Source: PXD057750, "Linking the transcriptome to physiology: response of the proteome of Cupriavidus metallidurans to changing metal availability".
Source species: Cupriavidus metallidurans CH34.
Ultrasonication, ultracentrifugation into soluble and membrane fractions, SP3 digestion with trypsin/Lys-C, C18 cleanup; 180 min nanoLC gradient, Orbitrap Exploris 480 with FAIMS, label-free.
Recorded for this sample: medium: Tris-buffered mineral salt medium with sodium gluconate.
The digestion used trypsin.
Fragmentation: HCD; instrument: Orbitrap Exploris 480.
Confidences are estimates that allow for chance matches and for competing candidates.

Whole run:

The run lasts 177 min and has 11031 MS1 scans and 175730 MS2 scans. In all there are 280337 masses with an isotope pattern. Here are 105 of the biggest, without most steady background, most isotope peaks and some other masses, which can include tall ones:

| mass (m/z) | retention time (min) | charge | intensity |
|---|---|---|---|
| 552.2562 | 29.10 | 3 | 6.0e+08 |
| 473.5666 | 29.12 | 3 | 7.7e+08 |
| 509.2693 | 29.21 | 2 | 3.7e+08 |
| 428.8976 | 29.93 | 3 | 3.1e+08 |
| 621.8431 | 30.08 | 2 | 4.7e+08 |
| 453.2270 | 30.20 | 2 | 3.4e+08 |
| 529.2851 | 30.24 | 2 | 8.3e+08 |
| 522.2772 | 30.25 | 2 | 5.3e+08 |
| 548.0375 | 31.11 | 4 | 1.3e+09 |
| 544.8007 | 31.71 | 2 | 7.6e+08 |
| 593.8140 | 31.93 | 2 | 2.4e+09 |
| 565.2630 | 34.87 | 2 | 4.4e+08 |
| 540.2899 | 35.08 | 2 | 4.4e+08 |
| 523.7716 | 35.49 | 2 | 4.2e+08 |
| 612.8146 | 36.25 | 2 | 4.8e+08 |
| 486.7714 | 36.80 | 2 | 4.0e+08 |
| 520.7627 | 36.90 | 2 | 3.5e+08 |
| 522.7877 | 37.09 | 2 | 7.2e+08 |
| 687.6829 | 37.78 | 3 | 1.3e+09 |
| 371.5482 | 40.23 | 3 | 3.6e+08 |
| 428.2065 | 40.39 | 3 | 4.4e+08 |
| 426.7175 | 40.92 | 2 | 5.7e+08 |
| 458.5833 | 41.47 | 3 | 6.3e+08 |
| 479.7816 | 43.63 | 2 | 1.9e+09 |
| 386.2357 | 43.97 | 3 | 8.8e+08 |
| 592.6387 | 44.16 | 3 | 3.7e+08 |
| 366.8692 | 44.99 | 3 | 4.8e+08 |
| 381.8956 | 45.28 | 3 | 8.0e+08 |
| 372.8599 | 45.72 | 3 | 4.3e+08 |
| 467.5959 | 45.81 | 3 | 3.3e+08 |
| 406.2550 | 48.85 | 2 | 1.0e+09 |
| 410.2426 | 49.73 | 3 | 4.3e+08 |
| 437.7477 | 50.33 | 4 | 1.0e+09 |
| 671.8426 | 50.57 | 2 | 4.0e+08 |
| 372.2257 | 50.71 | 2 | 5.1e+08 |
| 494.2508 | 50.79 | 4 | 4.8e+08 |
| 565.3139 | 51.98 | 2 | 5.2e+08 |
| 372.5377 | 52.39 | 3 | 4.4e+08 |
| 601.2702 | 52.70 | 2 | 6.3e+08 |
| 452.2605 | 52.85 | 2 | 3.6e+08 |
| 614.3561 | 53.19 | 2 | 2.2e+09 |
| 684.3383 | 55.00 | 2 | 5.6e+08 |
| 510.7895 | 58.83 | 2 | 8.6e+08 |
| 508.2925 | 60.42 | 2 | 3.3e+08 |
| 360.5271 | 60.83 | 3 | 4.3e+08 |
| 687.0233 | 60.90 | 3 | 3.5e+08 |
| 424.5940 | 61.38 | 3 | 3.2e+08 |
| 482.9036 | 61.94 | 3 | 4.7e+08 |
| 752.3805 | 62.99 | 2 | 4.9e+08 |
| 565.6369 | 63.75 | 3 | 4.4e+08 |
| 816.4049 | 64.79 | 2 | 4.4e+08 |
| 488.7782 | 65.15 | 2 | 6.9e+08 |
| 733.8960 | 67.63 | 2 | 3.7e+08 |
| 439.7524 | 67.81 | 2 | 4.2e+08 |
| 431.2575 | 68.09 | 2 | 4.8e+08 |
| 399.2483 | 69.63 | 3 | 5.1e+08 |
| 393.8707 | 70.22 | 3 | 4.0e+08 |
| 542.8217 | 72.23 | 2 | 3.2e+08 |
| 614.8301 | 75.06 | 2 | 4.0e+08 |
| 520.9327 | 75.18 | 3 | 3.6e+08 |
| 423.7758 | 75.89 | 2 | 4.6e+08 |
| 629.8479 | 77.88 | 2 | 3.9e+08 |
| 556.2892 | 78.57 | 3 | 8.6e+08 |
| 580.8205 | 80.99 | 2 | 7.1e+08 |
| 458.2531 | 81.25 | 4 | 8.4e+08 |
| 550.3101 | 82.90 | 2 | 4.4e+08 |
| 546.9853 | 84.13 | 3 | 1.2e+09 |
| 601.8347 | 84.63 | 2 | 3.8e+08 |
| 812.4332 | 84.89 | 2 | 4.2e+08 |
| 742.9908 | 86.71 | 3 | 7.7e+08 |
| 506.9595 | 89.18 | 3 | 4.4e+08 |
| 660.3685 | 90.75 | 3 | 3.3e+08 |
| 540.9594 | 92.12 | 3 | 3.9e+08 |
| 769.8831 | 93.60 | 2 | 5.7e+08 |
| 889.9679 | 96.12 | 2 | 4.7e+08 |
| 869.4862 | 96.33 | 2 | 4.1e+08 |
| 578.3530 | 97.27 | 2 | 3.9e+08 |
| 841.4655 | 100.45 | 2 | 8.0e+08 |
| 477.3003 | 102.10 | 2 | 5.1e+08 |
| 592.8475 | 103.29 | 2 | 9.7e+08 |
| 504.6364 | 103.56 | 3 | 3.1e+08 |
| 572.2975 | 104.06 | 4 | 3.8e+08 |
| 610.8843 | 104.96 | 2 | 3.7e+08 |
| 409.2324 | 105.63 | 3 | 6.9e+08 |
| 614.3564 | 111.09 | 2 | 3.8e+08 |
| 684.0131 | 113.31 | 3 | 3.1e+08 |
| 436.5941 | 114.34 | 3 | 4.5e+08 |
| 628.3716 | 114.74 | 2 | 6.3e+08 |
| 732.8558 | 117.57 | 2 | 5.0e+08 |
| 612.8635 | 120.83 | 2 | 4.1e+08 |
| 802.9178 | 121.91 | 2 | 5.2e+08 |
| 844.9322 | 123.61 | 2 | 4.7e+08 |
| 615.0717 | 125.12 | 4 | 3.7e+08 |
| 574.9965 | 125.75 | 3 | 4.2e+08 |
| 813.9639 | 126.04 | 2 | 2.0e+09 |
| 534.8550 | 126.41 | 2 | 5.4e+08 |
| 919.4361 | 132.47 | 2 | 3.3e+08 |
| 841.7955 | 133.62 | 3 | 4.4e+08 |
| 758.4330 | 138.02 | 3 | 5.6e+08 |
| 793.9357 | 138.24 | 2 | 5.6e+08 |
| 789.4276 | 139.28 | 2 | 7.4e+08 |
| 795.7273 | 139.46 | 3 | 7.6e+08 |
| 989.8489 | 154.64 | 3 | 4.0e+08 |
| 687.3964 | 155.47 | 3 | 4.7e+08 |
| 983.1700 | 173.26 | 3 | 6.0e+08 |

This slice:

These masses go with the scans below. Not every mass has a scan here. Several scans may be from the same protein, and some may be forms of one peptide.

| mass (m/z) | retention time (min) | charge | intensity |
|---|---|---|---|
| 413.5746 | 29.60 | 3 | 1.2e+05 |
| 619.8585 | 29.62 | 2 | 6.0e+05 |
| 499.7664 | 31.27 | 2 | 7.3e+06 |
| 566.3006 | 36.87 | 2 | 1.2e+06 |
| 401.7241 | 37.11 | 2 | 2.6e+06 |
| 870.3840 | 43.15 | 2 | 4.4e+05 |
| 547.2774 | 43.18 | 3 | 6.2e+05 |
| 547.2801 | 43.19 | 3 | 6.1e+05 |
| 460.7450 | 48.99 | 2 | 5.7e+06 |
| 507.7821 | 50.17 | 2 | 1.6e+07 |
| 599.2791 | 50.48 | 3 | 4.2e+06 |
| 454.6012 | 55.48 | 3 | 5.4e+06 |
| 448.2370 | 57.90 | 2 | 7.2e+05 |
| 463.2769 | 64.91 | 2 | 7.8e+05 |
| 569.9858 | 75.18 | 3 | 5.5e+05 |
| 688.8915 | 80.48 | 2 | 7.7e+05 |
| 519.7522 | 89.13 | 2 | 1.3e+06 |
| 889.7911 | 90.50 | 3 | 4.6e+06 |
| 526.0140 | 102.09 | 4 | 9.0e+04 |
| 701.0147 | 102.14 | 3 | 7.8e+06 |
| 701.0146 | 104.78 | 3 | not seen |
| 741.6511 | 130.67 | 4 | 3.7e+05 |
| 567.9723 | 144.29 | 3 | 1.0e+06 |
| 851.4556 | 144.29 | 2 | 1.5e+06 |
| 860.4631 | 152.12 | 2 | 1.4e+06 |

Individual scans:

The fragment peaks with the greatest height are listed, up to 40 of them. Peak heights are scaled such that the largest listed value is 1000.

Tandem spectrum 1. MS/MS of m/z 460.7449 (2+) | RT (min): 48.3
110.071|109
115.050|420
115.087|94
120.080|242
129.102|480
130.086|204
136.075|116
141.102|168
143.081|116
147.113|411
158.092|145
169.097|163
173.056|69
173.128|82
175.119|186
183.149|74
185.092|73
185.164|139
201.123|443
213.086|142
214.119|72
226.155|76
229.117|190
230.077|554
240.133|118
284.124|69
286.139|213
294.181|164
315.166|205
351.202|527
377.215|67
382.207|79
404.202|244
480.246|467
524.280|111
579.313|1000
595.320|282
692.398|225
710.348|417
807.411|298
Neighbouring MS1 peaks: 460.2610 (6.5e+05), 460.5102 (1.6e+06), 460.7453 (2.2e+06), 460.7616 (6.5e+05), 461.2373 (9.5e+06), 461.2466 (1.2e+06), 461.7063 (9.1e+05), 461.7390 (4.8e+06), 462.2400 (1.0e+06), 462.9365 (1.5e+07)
Peak labels: 175.119 (y(1)) | 377.215 (y(3)) | 524.280 (y(4)) | 595.320 (y(5)) | 710.348 (y(6)) | 807.411 (y(7)) | 404.202 (y(7)++) | 158.092 (y(1)-NH3) | 183.149 (a(2)) | 284.124 (int(PDA)) | 120.080 (Imm-F)
Peptide: LPDAFTTR
Confidence in the match: 99%
Other possibilities: none in contention
Further peaks fit a co-eluting peptide: GGDIVEGFK (2+), giving 115.050 (b(2)) | 147.113 (y(1)) | 230.077 (b(3)) | 294.181 (y(2)) | 351.202 (y(3)) | 480.246 (y(4)) | 579.313 (y(5)) | 692.398 (y(6))

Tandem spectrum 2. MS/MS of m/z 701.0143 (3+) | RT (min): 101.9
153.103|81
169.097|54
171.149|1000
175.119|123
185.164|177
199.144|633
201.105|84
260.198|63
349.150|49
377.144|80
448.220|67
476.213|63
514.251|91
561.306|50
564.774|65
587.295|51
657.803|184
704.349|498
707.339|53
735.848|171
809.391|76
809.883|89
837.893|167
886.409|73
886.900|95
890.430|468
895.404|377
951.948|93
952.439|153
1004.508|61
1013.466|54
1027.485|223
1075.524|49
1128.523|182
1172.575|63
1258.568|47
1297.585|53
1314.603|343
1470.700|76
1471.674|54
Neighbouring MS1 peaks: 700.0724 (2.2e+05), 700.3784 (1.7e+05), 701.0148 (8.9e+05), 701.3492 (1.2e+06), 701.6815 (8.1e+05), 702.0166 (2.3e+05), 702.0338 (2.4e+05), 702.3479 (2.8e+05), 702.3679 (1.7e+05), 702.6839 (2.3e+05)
Peak labels: 175.119 (y(1)) | 704.349 (y(6)) | 890.430 (y(7)) | 1027.485 (y(8)) | 514.251 (y(8)++) | 1128.523 (y(9)) | 564.774 (y(9)++) | 1314.603 (y(11)) | 657.803 (y(11)++) | 707.339 (y(12)++) | 1470.700 (y(13)) | 735.848 (y(13)++) | 809.391 (y(14)++) | 837.893 (y(15)++) | 895.404 (y(16)++) | 951.948 (y(17)++) | 199.144 (b(2)) | 1297.585 (y(11)-NH3) | 886.409 (y(16)-H2O++) | 886.900 (y(16)-NH3++) | 171.149 (a(2)) | 377.144 (int(N(deam)GFG))
Peptide: VVLN(deam)GFGVGETHWGC(cam)LAQR
Confidence in the match: 90%
Other possibilities: none in contention

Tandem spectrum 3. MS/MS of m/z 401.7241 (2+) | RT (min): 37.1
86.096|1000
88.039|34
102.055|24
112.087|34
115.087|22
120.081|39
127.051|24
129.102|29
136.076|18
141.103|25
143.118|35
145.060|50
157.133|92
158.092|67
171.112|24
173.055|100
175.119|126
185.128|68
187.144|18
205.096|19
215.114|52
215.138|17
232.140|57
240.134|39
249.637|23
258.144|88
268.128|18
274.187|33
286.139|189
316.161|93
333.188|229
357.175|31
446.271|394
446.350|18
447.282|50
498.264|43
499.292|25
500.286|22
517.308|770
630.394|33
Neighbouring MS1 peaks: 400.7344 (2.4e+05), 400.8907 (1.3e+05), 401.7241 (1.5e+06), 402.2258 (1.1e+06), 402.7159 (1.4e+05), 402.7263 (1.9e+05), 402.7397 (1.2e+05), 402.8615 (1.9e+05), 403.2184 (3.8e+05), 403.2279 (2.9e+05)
Peak labels: 175.119 (y(1)) | 232.140 (y(2)) | 333.188 (y(3)) | 446.271 (y(4)) | 517.308 (y(5)) | 630.394 (y(6)) | 173.055 (b(2)) | 286.139 (b(3)) | 357.175 (b(4)) | 158.092 (y(1)-NH3) | 215.114 (y(2)-NH3) | 316.161 (y(3)-NH3) | 500.286 (y(5)-NH3) | 268.128 (b(3)-H2O) | 88.039 (a(1)) | 145.060 (a(2)) | 258.144 (a(3)) | 143.118 (int(GL-CO)) | 157.133 (int(LA-CO)) | 171.112 (int(GL)) | 185.128 (int(LA)) | 187.144 (int(IT-CO)) | 215.138 (int(IT)) | 86.096 (Imm-L/I) | 112.087 (Imm-R-NH3)
Peptide: DGLAITGR
Confidence in the match: 99%
Other possibilities: none in contention

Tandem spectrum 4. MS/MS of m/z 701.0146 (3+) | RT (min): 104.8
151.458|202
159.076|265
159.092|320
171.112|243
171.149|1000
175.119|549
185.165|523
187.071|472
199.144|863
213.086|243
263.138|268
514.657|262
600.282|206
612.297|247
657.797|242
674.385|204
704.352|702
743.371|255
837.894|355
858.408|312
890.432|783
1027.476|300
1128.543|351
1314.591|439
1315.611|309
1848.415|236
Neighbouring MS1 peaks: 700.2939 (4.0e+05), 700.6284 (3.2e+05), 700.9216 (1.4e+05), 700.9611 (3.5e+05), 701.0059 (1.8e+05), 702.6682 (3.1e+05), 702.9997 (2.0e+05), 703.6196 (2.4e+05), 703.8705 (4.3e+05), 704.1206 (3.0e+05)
Same precursor as scan 2, but 3 min later. Recurring here: scan 2's y(1), y(6), y(7), y(8), y(9), y(11), y(11)++ and y(15)++.
Peak labels: 175.119 (y(1)) | 704.352 (y(6)) | 890.432 (y(7)) | 1027.476 (y(8)) | 1128.543 (y(9)) | 1314.591 (y(11)) | 657.797 (y(11)++) | 837.894 (y(15)++) | 199.144 (b(2)) | 171.149 (a(2)) | 159.076 (int(GE-CO)) | 187.071 (int(GE)) | 159.092 (Imm-W)
Peptide: VVLN(deam)GFGVGETHWGC(cam)LAQR
Confidence in the match: 90%
Other possibilities: none in contention

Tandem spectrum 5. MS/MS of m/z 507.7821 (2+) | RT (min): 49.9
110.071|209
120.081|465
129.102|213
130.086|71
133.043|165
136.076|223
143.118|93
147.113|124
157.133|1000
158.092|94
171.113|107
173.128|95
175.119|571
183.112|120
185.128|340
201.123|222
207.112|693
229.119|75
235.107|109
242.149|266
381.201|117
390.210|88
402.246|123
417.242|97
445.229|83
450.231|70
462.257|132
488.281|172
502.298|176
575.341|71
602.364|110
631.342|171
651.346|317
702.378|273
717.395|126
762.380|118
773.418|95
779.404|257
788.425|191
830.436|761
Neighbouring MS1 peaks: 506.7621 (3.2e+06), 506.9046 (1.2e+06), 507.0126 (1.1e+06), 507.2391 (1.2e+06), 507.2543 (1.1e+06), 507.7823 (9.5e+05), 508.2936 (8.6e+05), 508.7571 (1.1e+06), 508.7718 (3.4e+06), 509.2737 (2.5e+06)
Peak labels: 175.119 (y(1)) | 502.298 (y(4)) | 631.342 (y(5)) | 702.378 (y(6)) | 773.418 (y(7)) | 830.436 (y(8)) | 185.128 (b(2)) | 242.149 (b(3)) | 158.092 (y(1)-NH3) | 157.133 (a(2)) | 143.118 (int(LG-CO)) | 171.113 (int(LG)) | 201.123 (int(EV-CO)) | 229.119 (int(EV))
Peptide: ALGAAEVIDR
Confidence in the match: 99%
Other possibilities: none in contention
Further peaks fit a co-eluting peptide: SFQYAIER (2+), giving 235.107 (b(2)) | 417.242 (y(3)) | 488.281 (y(4)) | 651.346 (y(5)) | 779.404 (y(6))

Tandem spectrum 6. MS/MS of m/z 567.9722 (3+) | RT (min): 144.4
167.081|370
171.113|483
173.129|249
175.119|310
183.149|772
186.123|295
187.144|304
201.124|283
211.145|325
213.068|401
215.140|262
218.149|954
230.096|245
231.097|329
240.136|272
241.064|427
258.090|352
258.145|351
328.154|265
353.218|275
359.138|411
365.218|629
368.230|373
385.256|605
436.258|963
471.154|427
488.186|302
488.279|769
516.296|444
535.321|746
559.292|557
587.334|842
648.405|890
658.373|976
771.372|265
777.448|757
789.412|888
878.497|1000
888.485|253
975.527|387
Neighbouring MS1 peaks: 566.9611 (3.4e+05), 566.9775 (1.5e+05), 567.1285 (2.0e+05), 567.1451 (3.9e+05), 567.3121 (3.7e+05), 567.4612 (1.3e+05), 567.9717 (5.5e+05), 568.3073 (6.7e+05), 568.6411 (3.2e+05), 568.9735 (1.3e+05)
Peak labels: 175.119 (y(1)) | 385.256 (y(3)) | 516.296 (y(4)) | 587.334 (y(5)) | 658.373 (y(6)) | 789.412 (y(7)) | 888.485 (y(8)) | 975.527 (y(9)) | 258.145 (b(3)) | 368.230 (y(3)-NH3) | 240.136 (b(3)-H2O) | 353.218 (b(4)-H2O)
Peptide: GVTLAGIDSVMAAMPLR
Confidence in the match: 99%
Other possibilities: none in contention

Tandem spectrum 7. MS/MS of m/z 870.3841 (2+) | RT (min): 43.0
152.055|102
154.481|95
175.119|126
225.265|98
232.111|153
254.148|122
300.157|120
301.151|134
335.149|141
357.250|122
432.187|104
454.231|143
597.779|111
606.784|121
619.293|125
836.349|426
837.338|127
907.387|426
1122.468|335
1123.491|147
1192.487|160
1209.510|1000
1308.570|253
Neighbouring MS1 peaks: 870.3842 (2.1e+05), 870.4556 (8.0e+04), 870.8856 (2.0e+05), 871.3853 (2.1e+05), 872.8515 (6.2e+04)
Peak labels: 175.119 (y(1)) | 335.149 (y(2)) | 619.293 (y(5)) | 836.349 (y(7)) | 907.387 (y(8)) | 1122.468 (y(10)) | 1209.510 (y(11)) | 1308.570 (y(12)) | 432.187 (b(4)) | 1192.487 (b(12)) | 254.148 (b(3)-H2O)
Peptide: GTLC(cam)VSSQAGC(cam)AVNC(cam)R
Confidence in the match: 99%
Other possibilities: none in contention

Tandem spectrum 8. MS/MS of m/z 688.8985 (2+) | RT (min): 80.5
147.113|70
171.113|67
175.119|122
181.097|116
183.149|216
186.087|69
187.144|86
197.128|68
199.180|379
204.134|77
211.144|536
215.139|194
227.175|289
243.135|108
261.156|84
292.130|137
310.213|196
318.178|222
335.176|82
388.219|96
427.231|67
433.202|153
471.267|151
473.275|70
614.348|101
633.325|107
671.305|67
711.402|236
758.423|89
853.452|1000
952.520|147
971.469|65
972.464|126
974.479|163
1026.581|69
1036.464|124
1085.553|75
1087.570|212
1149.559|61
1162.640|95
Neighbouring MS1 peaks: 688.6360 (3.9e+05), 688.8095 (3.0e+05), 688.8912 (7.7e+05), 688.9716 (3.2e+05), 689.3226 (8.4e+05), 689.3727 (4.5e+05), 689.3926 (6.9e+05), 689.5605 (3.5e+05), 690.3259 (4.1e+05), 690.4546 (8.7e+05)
Peak labels: 175.119 (y(1)) | 471.267 (y(5)) | 853.452 (y(9)) | 427.231 (y(9)++) | 952.520 (y(10)) | 215.139 (b(2)) | 197.128 (b(2)-H2O) | 187.144 (a(2)) | 310.213 (int(PLV))
Peptide: ITPLVPVADAGAPR
Confidence in the match: 90%
Other possibilities: none in contention

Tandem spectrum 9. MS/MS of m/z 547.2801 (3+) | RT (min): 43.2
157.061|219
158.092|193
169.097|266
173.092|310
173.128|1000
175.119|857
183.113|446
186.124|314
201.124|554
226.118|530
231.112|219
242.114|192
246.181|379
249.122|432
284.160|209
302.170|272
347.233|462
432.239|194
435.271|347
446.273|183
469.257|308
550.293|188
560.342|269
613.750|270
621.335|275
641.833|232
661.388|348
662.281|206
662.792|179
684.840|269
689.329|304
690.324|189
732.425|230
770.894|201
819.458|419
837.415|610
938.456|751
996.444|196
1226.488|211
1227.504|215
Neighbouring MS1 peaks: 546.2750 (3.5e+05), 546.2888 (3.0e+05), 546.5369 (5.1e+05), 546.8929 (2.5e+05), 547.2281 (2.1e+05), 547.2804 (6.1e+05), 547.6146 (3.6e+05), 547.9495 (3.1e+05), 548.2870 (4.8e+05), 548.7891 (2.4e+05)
Peak labels: 175.119 (y(1)) | 435.271 (y(3)) | 550.293 (y(4)) | 621.335 (y(5)) | 837.415 (y(7)) | 938.456 (y(8)) | 684.840 (y(12)++) | 201.124 (b(2)) | 158.092 (y(1)-NH3) | 183.113 (b(2)-H2O) | 173.128 (a(2)) | 173.092 (int(TA))
Peptide: VTASTGK(cam)TSEADFLR
Confidence in the match: 70%
Other possibilities: none in contention

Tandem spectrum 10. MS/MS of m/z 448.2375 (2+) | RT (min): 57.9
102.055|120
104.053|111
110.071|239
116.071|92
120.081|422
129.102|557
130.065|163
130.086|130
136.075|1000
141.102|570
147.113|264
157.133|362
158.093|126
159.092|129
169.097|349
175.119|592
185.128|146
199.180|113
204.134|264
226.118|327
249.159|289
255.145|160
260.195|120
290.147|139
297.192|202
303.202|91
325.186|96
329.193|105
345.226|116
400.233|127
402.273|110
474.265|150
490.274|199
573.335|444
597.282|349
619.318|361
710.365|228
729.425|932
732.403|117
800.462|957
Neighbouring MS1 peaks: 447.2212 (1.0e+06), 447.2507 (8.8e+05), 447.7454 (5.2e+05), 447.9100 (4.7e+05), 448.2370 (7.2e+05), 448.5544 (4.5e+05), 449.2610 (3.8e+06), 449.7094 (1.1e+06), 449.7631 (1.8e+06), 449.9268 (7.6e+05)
Peak labels: 175.119 (y(1)) | 490.274 (y(4)) | 619.318 (y(5)) | 732.403 (y(6)) | 158.093 (y(1)-NH3) | 255.145 (y(2)-NH3) | 249.159 (a(2)) | 102.055 (Imm-E) | 120.081 (Imm-F) | 136.075 (Imm-Y)
Peptide: YLEFAPR
Confidence in the match: 85%
Other possibilities: none in contention

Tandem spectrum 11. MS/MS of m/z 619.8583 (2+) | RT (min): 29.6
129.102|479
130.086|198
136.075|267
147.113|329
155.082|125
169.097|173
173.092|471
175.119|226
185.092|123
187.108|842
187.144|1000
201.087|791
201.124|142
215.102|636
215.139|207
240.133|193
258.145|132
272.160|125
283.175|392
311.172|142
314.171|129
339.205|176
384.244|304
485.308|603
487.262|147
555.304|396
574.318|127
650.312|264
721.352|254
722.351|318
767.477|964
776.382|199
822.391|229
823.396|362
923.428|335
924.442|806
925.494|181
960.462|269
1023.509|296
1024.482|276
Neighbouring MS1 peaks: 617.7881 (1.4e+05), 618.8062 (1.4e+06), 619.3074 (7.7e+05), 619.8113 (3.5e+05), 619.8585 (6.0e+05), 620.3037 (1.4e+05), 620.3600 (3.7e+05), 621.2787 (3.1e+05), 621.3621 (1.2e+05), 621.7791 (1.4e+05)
Peak labels: 147.113 (y(1)) | 485.308 (y(4)) | 767.477 (y(7)) | 384.244 (y(7)++) | 201.087 (b(2)) | 314.171 (b(3)) | 129.102 (y(1)-H2O) | 130.086 (y(1)-NH3) | 258.145 (y(2)-NH3) | 173.092 (a(2)) | 272.160 (int(LGT)) | 283.175 (int(PGK)) | 339.205 (int(PLQ))
Peptide: AELGTPGKPLQK
Confidence in the match: 90%
Other possibilities: none in contention

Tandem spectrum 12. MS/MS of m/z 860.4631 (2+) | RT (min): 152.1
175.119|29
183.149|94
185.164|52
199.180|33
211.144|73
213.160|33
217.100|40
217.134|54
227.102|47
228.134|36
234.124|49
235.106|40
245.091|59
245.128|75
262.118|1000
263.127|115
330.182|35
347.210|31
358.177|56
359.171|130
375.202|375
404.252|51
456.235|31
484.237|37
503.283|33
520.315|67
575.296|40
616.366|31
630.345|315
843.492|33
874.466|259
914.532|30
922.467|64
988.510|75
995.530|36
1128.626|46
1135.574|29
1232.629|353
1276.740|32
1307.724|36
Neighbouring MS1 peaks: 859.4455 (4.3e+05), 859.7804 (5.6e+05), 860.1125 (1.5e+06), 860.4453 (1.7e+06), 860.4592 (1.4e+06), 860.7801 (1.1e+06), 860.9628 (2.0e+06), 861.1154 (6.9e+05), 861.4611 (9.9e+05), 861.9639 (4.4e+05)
Peak labels: 404.252 (y(4)) | 630.345 (y(6)) | 874.466 (y(8)) | 988.510 (y(9)) | 1135.574 (y(10)) | 1232.629 (y(11)) | 262.118 (b(2)) | 375.202 (b(3)) | 245.091 (b(2)-NH3) | 358.177 (b(3)-NH3) | 234.124 (a(2)) | 347.210 (a(3)) | 183.149 (int(IP-CO)) | 211.144 (int(IP)) | 217.134 (int(PF-CO)) | 227.102 (int(PE)) | 228.134 (int(NL)) | 245.128 (int(PF)) | 359.171 (int(PFN)) | 484.237 (int(PESGL))
Peptide: FNLIPFNPFPESGLK
Confidence in the match: 99%
Other possibilities: none in contention

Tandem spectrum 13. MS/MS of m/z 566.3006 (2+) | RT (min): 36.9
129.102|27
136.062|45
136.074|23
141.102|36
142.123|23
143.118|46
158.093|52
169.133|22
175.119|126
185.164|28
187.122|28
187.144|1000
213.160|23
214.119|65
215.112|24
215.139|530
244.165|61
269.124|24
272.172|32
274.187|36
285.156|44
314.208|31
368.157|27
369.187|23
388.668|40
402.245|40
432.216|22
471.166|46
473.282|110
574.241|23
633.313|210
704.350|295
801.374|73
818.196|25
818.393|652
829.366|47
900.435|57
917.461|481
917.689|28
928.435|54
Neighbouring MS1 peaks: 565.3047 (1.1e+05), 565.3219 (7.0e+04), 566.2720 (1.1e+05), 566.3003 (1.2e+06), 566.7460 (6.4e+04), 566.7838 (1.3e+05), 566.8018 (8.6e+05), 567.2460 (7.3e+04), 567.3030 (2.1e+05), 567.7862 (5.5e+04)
Peak labels: 175.119 (y(1)) | 274.187 (y(2)) | 402.245 (y(3)) | 473.282 (y(4)) | 633.313 (y(5)) | 704.350 (y(6)) | 818.393 (y(7)) | 917.461 (y(8)) | 215.139 (b(2)) | 314.208 (b(3)) | 158.093 (y(1)-NH3) | 801.374 (y(7)-NH3) | 900.435 (y(8)-NH3) | 187.144 (a(2)) | 185.164 (int(LV-CO)) | 213.160 (int(LV)) | 214.119 (int(VN)) | 285.156 (int(VNA))
Peptide: TLVNAC(cam)AQVR
Confidence in the match: 99%
Other possibilities: none in contention

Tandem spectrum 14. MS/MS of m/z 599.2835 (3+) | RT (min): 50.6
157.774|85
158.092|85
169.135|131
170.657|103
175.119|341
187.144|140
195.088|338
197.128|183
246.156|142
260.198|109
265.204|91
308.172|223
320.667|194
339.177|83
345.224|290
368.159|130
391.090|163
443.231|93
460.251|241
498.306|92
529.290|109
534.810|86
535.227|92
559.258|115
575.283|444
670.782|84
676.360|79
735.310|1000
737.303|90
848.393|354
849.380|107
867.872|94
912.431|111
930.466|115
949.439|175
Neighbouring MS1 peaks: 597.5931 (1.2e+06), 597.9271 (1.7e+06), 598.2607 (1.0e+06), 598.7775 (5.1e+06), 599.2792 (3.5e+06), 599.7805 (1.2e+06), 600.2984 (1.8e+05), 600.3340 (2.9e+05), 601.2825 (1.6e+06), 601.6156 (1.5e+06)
Peak labels: none made
Peptide: unknown

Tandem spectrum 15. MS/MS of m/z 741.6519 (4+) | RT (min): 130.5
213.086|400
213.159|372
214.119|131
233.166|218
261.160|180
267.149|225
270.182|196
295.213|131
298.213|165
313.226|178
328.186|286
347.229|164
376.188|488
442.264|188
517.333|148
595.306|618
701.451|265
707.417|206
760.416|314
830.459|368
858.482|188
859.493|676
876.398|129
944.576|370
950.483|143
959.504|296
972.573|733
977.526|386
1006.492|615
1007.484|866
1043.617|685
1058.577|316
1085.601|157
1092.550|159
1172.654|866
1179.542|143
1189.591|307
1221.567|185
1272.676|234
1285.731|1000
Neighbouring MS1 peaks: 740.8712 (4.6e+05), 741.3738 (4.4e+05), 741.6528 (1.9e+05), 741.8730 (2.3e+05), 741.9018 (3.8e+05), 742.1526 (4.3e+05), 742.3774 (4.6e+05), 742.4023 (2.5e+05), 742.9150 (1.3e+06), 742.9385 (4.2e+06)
Peak labels: 347.229 (y(3)) | 517.333 (y(5)) | 701.451 (y(7)) | 944.576 (y(10)) | 214.119 (b(3)) | 1007.484 (b(11)) | 1179.542 (b(13))
Peptide: GGVN(deam)GPVRPGDGDVLVTGASGGVGSVAIAVLSK
Confidence in the match: 50%
Other possibilities: none in contention

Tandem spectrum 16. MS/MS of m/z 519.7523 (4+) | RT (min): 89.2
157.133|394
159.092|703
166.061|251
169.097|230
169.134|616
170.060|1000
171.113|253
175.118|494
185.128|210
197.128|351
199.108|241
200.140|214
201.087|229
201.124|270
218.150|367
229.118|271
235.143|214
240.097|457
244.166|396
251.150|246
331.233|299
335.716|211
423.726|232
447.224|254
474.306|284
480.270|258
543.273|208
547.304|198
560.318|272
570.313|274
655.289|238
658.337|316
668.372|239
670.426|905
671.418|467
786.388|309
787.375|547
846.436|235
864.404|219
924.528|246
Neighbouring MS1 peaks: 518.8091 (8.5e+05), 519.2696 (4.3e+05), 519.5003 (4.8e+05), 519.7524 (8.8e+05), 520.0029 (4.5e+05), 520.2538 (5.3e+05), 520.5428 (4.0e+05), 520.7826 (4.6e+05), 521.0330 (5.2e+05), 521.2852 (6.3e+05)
Peak labels: 218.150 (y(2)) | 331.233 (y(3)) | 547.304 (y(5)) | 864.404 (y(8)) | 200.140 (y(2)-H2O) | 201.124 (y(2)-NH3) | 655.289 (b(11)-NH3++) | 159.092 (Imm-W)
Peptide: WIHQFGASHFDAMTDLAK selected as M+1
Confidence in the match: 60%
Other possibilities: none in contention

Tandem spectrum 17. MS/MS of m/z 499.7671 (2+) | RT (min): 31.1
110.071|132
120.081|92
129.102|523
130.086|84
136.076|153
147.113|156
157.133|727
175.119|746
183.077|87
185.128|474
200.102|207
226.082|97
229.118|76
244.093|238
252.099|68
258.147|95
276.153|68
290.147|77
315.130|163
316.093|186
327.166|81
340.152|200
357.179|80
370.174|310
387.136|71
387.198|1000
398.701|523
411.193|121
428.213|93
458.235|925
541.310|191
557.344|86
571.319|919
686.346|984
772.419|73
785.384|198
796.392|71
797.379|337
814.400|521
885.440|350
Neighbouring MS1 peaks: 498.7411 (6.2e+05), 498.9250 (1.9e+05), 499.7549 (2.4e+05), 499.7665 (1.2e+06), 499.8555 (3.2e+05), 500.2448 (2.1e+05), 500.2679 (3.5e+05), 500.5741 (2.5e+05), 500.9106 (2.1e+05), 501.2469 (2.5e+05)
Peak labels: 175.119 (y(1)) | 290.147 (y(2)) | 387.198 (y(3)) | 458.235 (y(4)) | 571.319 (y(5)) | 686.346 (y(6)) | 814.400 (y(7)) | 885.440 (y(8)) | 185.128 (b(2)) | 428.213 (b(4)) | 370.174 (y(3)-NH3) | 796.392 (y(7)-H2O) | 797.379 (y(7)-NH3) | 398.701 (y(7)-H2O++) | 157.133 (a(2)) | 200.102 (int(AQ)) | 229.118 (int(DL)) | 244.093 (int(QD)) | 315.130 (int(AQD)) | 357.179 (int(QDL))
Peptide: LAQDLAPDR
Confidence in the match: 99%
Other possibilities: none in contention

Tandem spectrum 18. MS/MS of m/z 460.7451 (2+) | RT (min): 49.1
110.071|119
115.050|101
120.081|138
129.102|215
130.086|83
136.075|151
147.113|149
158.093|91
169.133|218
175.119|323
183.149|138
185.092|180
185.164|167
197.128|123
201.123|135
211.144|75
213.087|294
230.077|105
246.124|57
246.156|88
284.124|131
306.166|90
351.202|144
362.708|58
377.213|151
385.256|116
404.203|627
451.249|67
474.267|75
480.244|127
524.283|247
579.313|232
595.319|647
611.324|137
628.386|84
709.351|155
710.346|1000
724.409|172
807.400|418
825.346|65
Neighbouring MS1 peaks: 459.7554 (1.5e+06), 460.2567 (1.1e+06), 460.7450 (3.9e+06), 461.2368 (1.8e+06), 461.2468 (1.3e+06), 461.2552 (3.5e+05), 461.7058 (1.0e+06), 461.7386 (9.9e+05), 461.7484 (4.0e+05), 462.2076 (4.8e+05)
The same precursor as scan 1. Shared peaks include scan 1's y(1), y(3), y(4), y(5), y(6), y(7) and y(7)++.
Peak labels: 175.119 (y(1)) | 377.213 (y(3)) | 524.283 (y(4)) | 595.319 (y(5)) | 710.346 (y(6)) | 807.400 (y(7)) | 404.203 (y(7)++) | 211.144 (b(2)) | 158.093 (y(1)-NH3) | 183.149 (a(2)) | 185.092 (int(PD-CO)) | 213.087 (int(PD)) | 284.124 (int(PDA)) | 120.081 (Imm-F)
Peptide: LPDAFTTR
Confidence in the match: 99%
Other possibilities: none in contention
Further peaks fit a co-eluting peptide: GGDIVEGFK (2+), giving 115.050 (b(2)) | 147.113 (y(1)) | 230.077 (b(3)) | 351.202 (y(3)) | 480.244 (y(4)) | 579.313 (y(5))

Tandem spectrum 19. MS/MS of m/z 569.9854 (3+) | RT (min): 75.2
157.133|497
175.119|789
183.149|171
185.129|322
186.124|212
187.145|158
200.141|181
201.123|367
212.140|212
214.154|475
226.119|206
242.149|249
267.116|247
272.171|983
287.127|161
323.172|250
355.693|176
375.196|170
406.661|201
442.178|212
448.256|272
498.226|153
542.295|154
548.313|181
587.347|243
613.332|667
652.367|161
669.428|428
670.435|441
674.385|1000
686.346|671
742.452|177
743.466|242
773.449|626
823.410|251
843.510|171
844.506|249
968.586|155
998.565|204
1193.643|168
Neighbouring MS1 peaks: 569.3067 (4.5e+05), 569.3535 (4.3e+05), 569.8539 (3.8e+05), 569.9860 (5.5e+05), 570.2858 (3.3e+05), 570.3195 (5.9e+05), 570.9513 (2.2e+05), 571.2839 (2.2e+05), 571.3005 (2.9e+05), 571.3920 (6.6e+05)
Peak labels: none made
Peptide: unassigned

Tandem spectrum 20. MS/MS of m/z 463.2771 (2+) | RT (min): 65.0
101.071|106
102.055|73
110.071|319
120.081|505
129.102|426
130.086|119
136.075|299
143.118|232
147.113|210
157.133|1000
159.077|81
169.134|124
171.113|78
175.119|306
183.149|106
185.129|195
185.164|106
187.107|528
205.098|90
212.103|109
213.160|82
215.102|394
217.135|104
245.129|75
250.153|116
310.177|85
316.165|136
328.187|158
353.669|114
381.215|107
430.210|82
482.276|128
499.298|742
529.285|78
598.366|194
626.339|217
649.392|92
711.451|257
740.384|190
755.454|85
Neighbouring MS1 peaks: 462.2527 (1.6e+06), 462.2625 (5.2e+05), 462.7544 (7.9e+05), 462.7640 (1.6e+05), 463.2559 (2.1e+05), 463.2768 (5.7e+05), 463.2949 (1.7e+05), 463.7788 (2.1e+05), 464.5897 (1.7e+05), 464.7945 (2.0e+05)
Peak labels: 175.119 (y(1)) | 499.298 (y(4)) | 250.153 (y(4)++) | 598.366 (y(5)) | 711.451 (y(6)) | 215.102 (b(2)) | 328.187 (b(3)) | 482.276 (y(4)-NH3) | 310.177 (b(3)-H2O) | 187.107 (a(2))
Peptide: DVLVPLNR
Confidence in the match: 70%
Other possibilities: none in contention

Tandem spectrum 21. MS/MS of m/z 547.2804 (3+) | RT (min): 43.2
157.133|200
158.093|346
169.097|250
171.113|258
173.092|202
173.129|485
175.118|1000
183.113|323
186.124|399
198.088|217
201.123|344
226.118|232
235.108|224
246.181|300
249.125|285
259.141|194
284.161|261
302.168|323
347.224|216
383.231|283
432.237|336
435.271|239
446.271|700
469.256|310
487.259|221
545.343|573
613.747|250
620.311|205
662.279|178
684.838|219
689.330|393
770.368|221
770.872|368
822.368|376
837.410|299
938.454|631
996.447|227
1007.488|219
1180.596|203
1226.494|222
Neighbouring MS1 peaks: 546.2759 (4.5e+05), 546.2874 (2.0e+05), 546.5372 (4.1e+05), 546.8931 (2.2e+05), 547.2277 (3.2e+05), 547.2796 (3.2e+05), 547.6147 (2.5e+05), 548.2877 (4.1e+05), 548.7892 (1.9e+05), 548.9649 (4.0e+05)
Peak labels: 175.118 (y(1)) | 435.271 (y(3)) | 837.410 (y(7)) | 938.454 (y(8)) | 1180.596 (y(10)) | 684.838 (y(12)++) | 201.123 (b(2)) | 158.093 (y(1)-NH3) | 302.168 (y(5)-H2O++) | 183.113 (b(2)-H2O) | 173.129 (a(2))
Peptide: VTASTGK(cam)TSEADFLR
Confidence in the match: 75%
Other possibilities: none in contention

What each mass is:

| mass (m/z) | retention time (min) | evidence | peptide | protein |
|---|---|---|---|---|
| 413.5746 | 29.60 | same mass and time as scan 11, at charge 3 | AELGTPGKPLQK | yhdH |
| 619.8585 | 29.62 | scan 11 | AELGTPGKPLQK | yhdH |
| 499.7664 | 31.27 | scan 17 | LAQDLAPDR | yhdH |
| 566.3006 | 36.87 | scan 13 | TLVNAC(cam)AQVR | yhdH |
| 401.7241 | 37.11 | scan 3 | DGLAITGR | yhdH |
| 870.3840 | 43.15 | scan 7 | GTLC(cam)VSSQAGC(cam)AVNC(cam)R | rlmN |
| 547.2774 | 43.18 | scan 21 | VTASTGK(cam)TSEADFLR (uncertain) | yhdH, if the peptide is right |
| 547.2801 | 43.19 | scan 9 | VTASTGK(cam)TSEADFLR (uncertain) | yhdH, if the peptide is right |
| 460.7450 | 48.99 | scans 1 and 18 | LPDAFTTR | yhdH |
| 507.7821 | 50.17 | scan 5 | ALGAAEVIDR | yhdH |
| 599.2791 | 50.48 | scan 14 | unknown | - |
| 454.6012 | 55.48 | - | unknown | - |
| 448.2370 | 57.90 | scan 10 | YLEFAPR | rlmN |
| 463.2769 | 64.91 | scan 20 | DVLVPLNR (uncertain) | rlmN, if the peptide is right |
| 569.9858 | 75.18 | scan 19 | unknown | - |
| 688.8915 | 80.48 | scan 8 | ITPLVPVADAGAPR | rlmN |
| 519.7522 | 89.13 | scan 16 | WIHQFGASHFDAMTDLAK selected as M+1 (uncertain) | rlmN, if the peptide is right |
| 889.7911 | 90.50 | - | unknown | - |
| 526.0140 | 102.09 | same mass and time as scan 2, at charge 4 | VVLN(deam)GFGVGETHWGC(cam)LAQR | yhdH |
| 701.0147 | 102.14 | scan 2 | VVLN(deam)GFGVGETHWGC(cam)LAQR | yhdH |
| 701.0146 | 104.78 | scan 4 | VVLN(deam)GFGVGETHWGC(cam)LAQR | yhdH |
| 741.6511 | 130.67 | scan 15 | GGVN(deam)GPVRPGDGDVLVTGASGGVGSVAIAVLSK (uncertain) | yhdH, if the peptide is right |
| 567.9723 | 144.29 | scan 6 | GVTLAGIDSVMAAMPLR | yhdH |
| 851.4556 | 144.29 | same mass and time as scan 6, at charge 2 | GVTLAGIDSVMAAMPLR | yhdH |
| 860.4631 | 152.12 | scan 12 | FNLIPFNPFPESGLK | rlmN |

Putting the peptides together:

- Scans 1, 2, 3, 4, 5, 6, 11, 13, 17 and 18: 8 peptides of Oxidoreductase, Zn-dependent and NAD(P)-binding protein (yhdH, Q1LIG5). These scans cover residues 46-53, 86-104, 115-122, 196-217, 231-240, 267-283 and 290-298 of its 333 residues. Scans 9, 15 and 21 may belong here too.
- Scans 7, 8, 10 and 12: 4 peptides of Dual-specificity RNA methyltransferase RlmN (rlmN, Q1LLI8). These scans cover residues 103-118, 255-261, 295-309 and 366-379 of its 384 residues. Scans 16 and 20 may belong here too.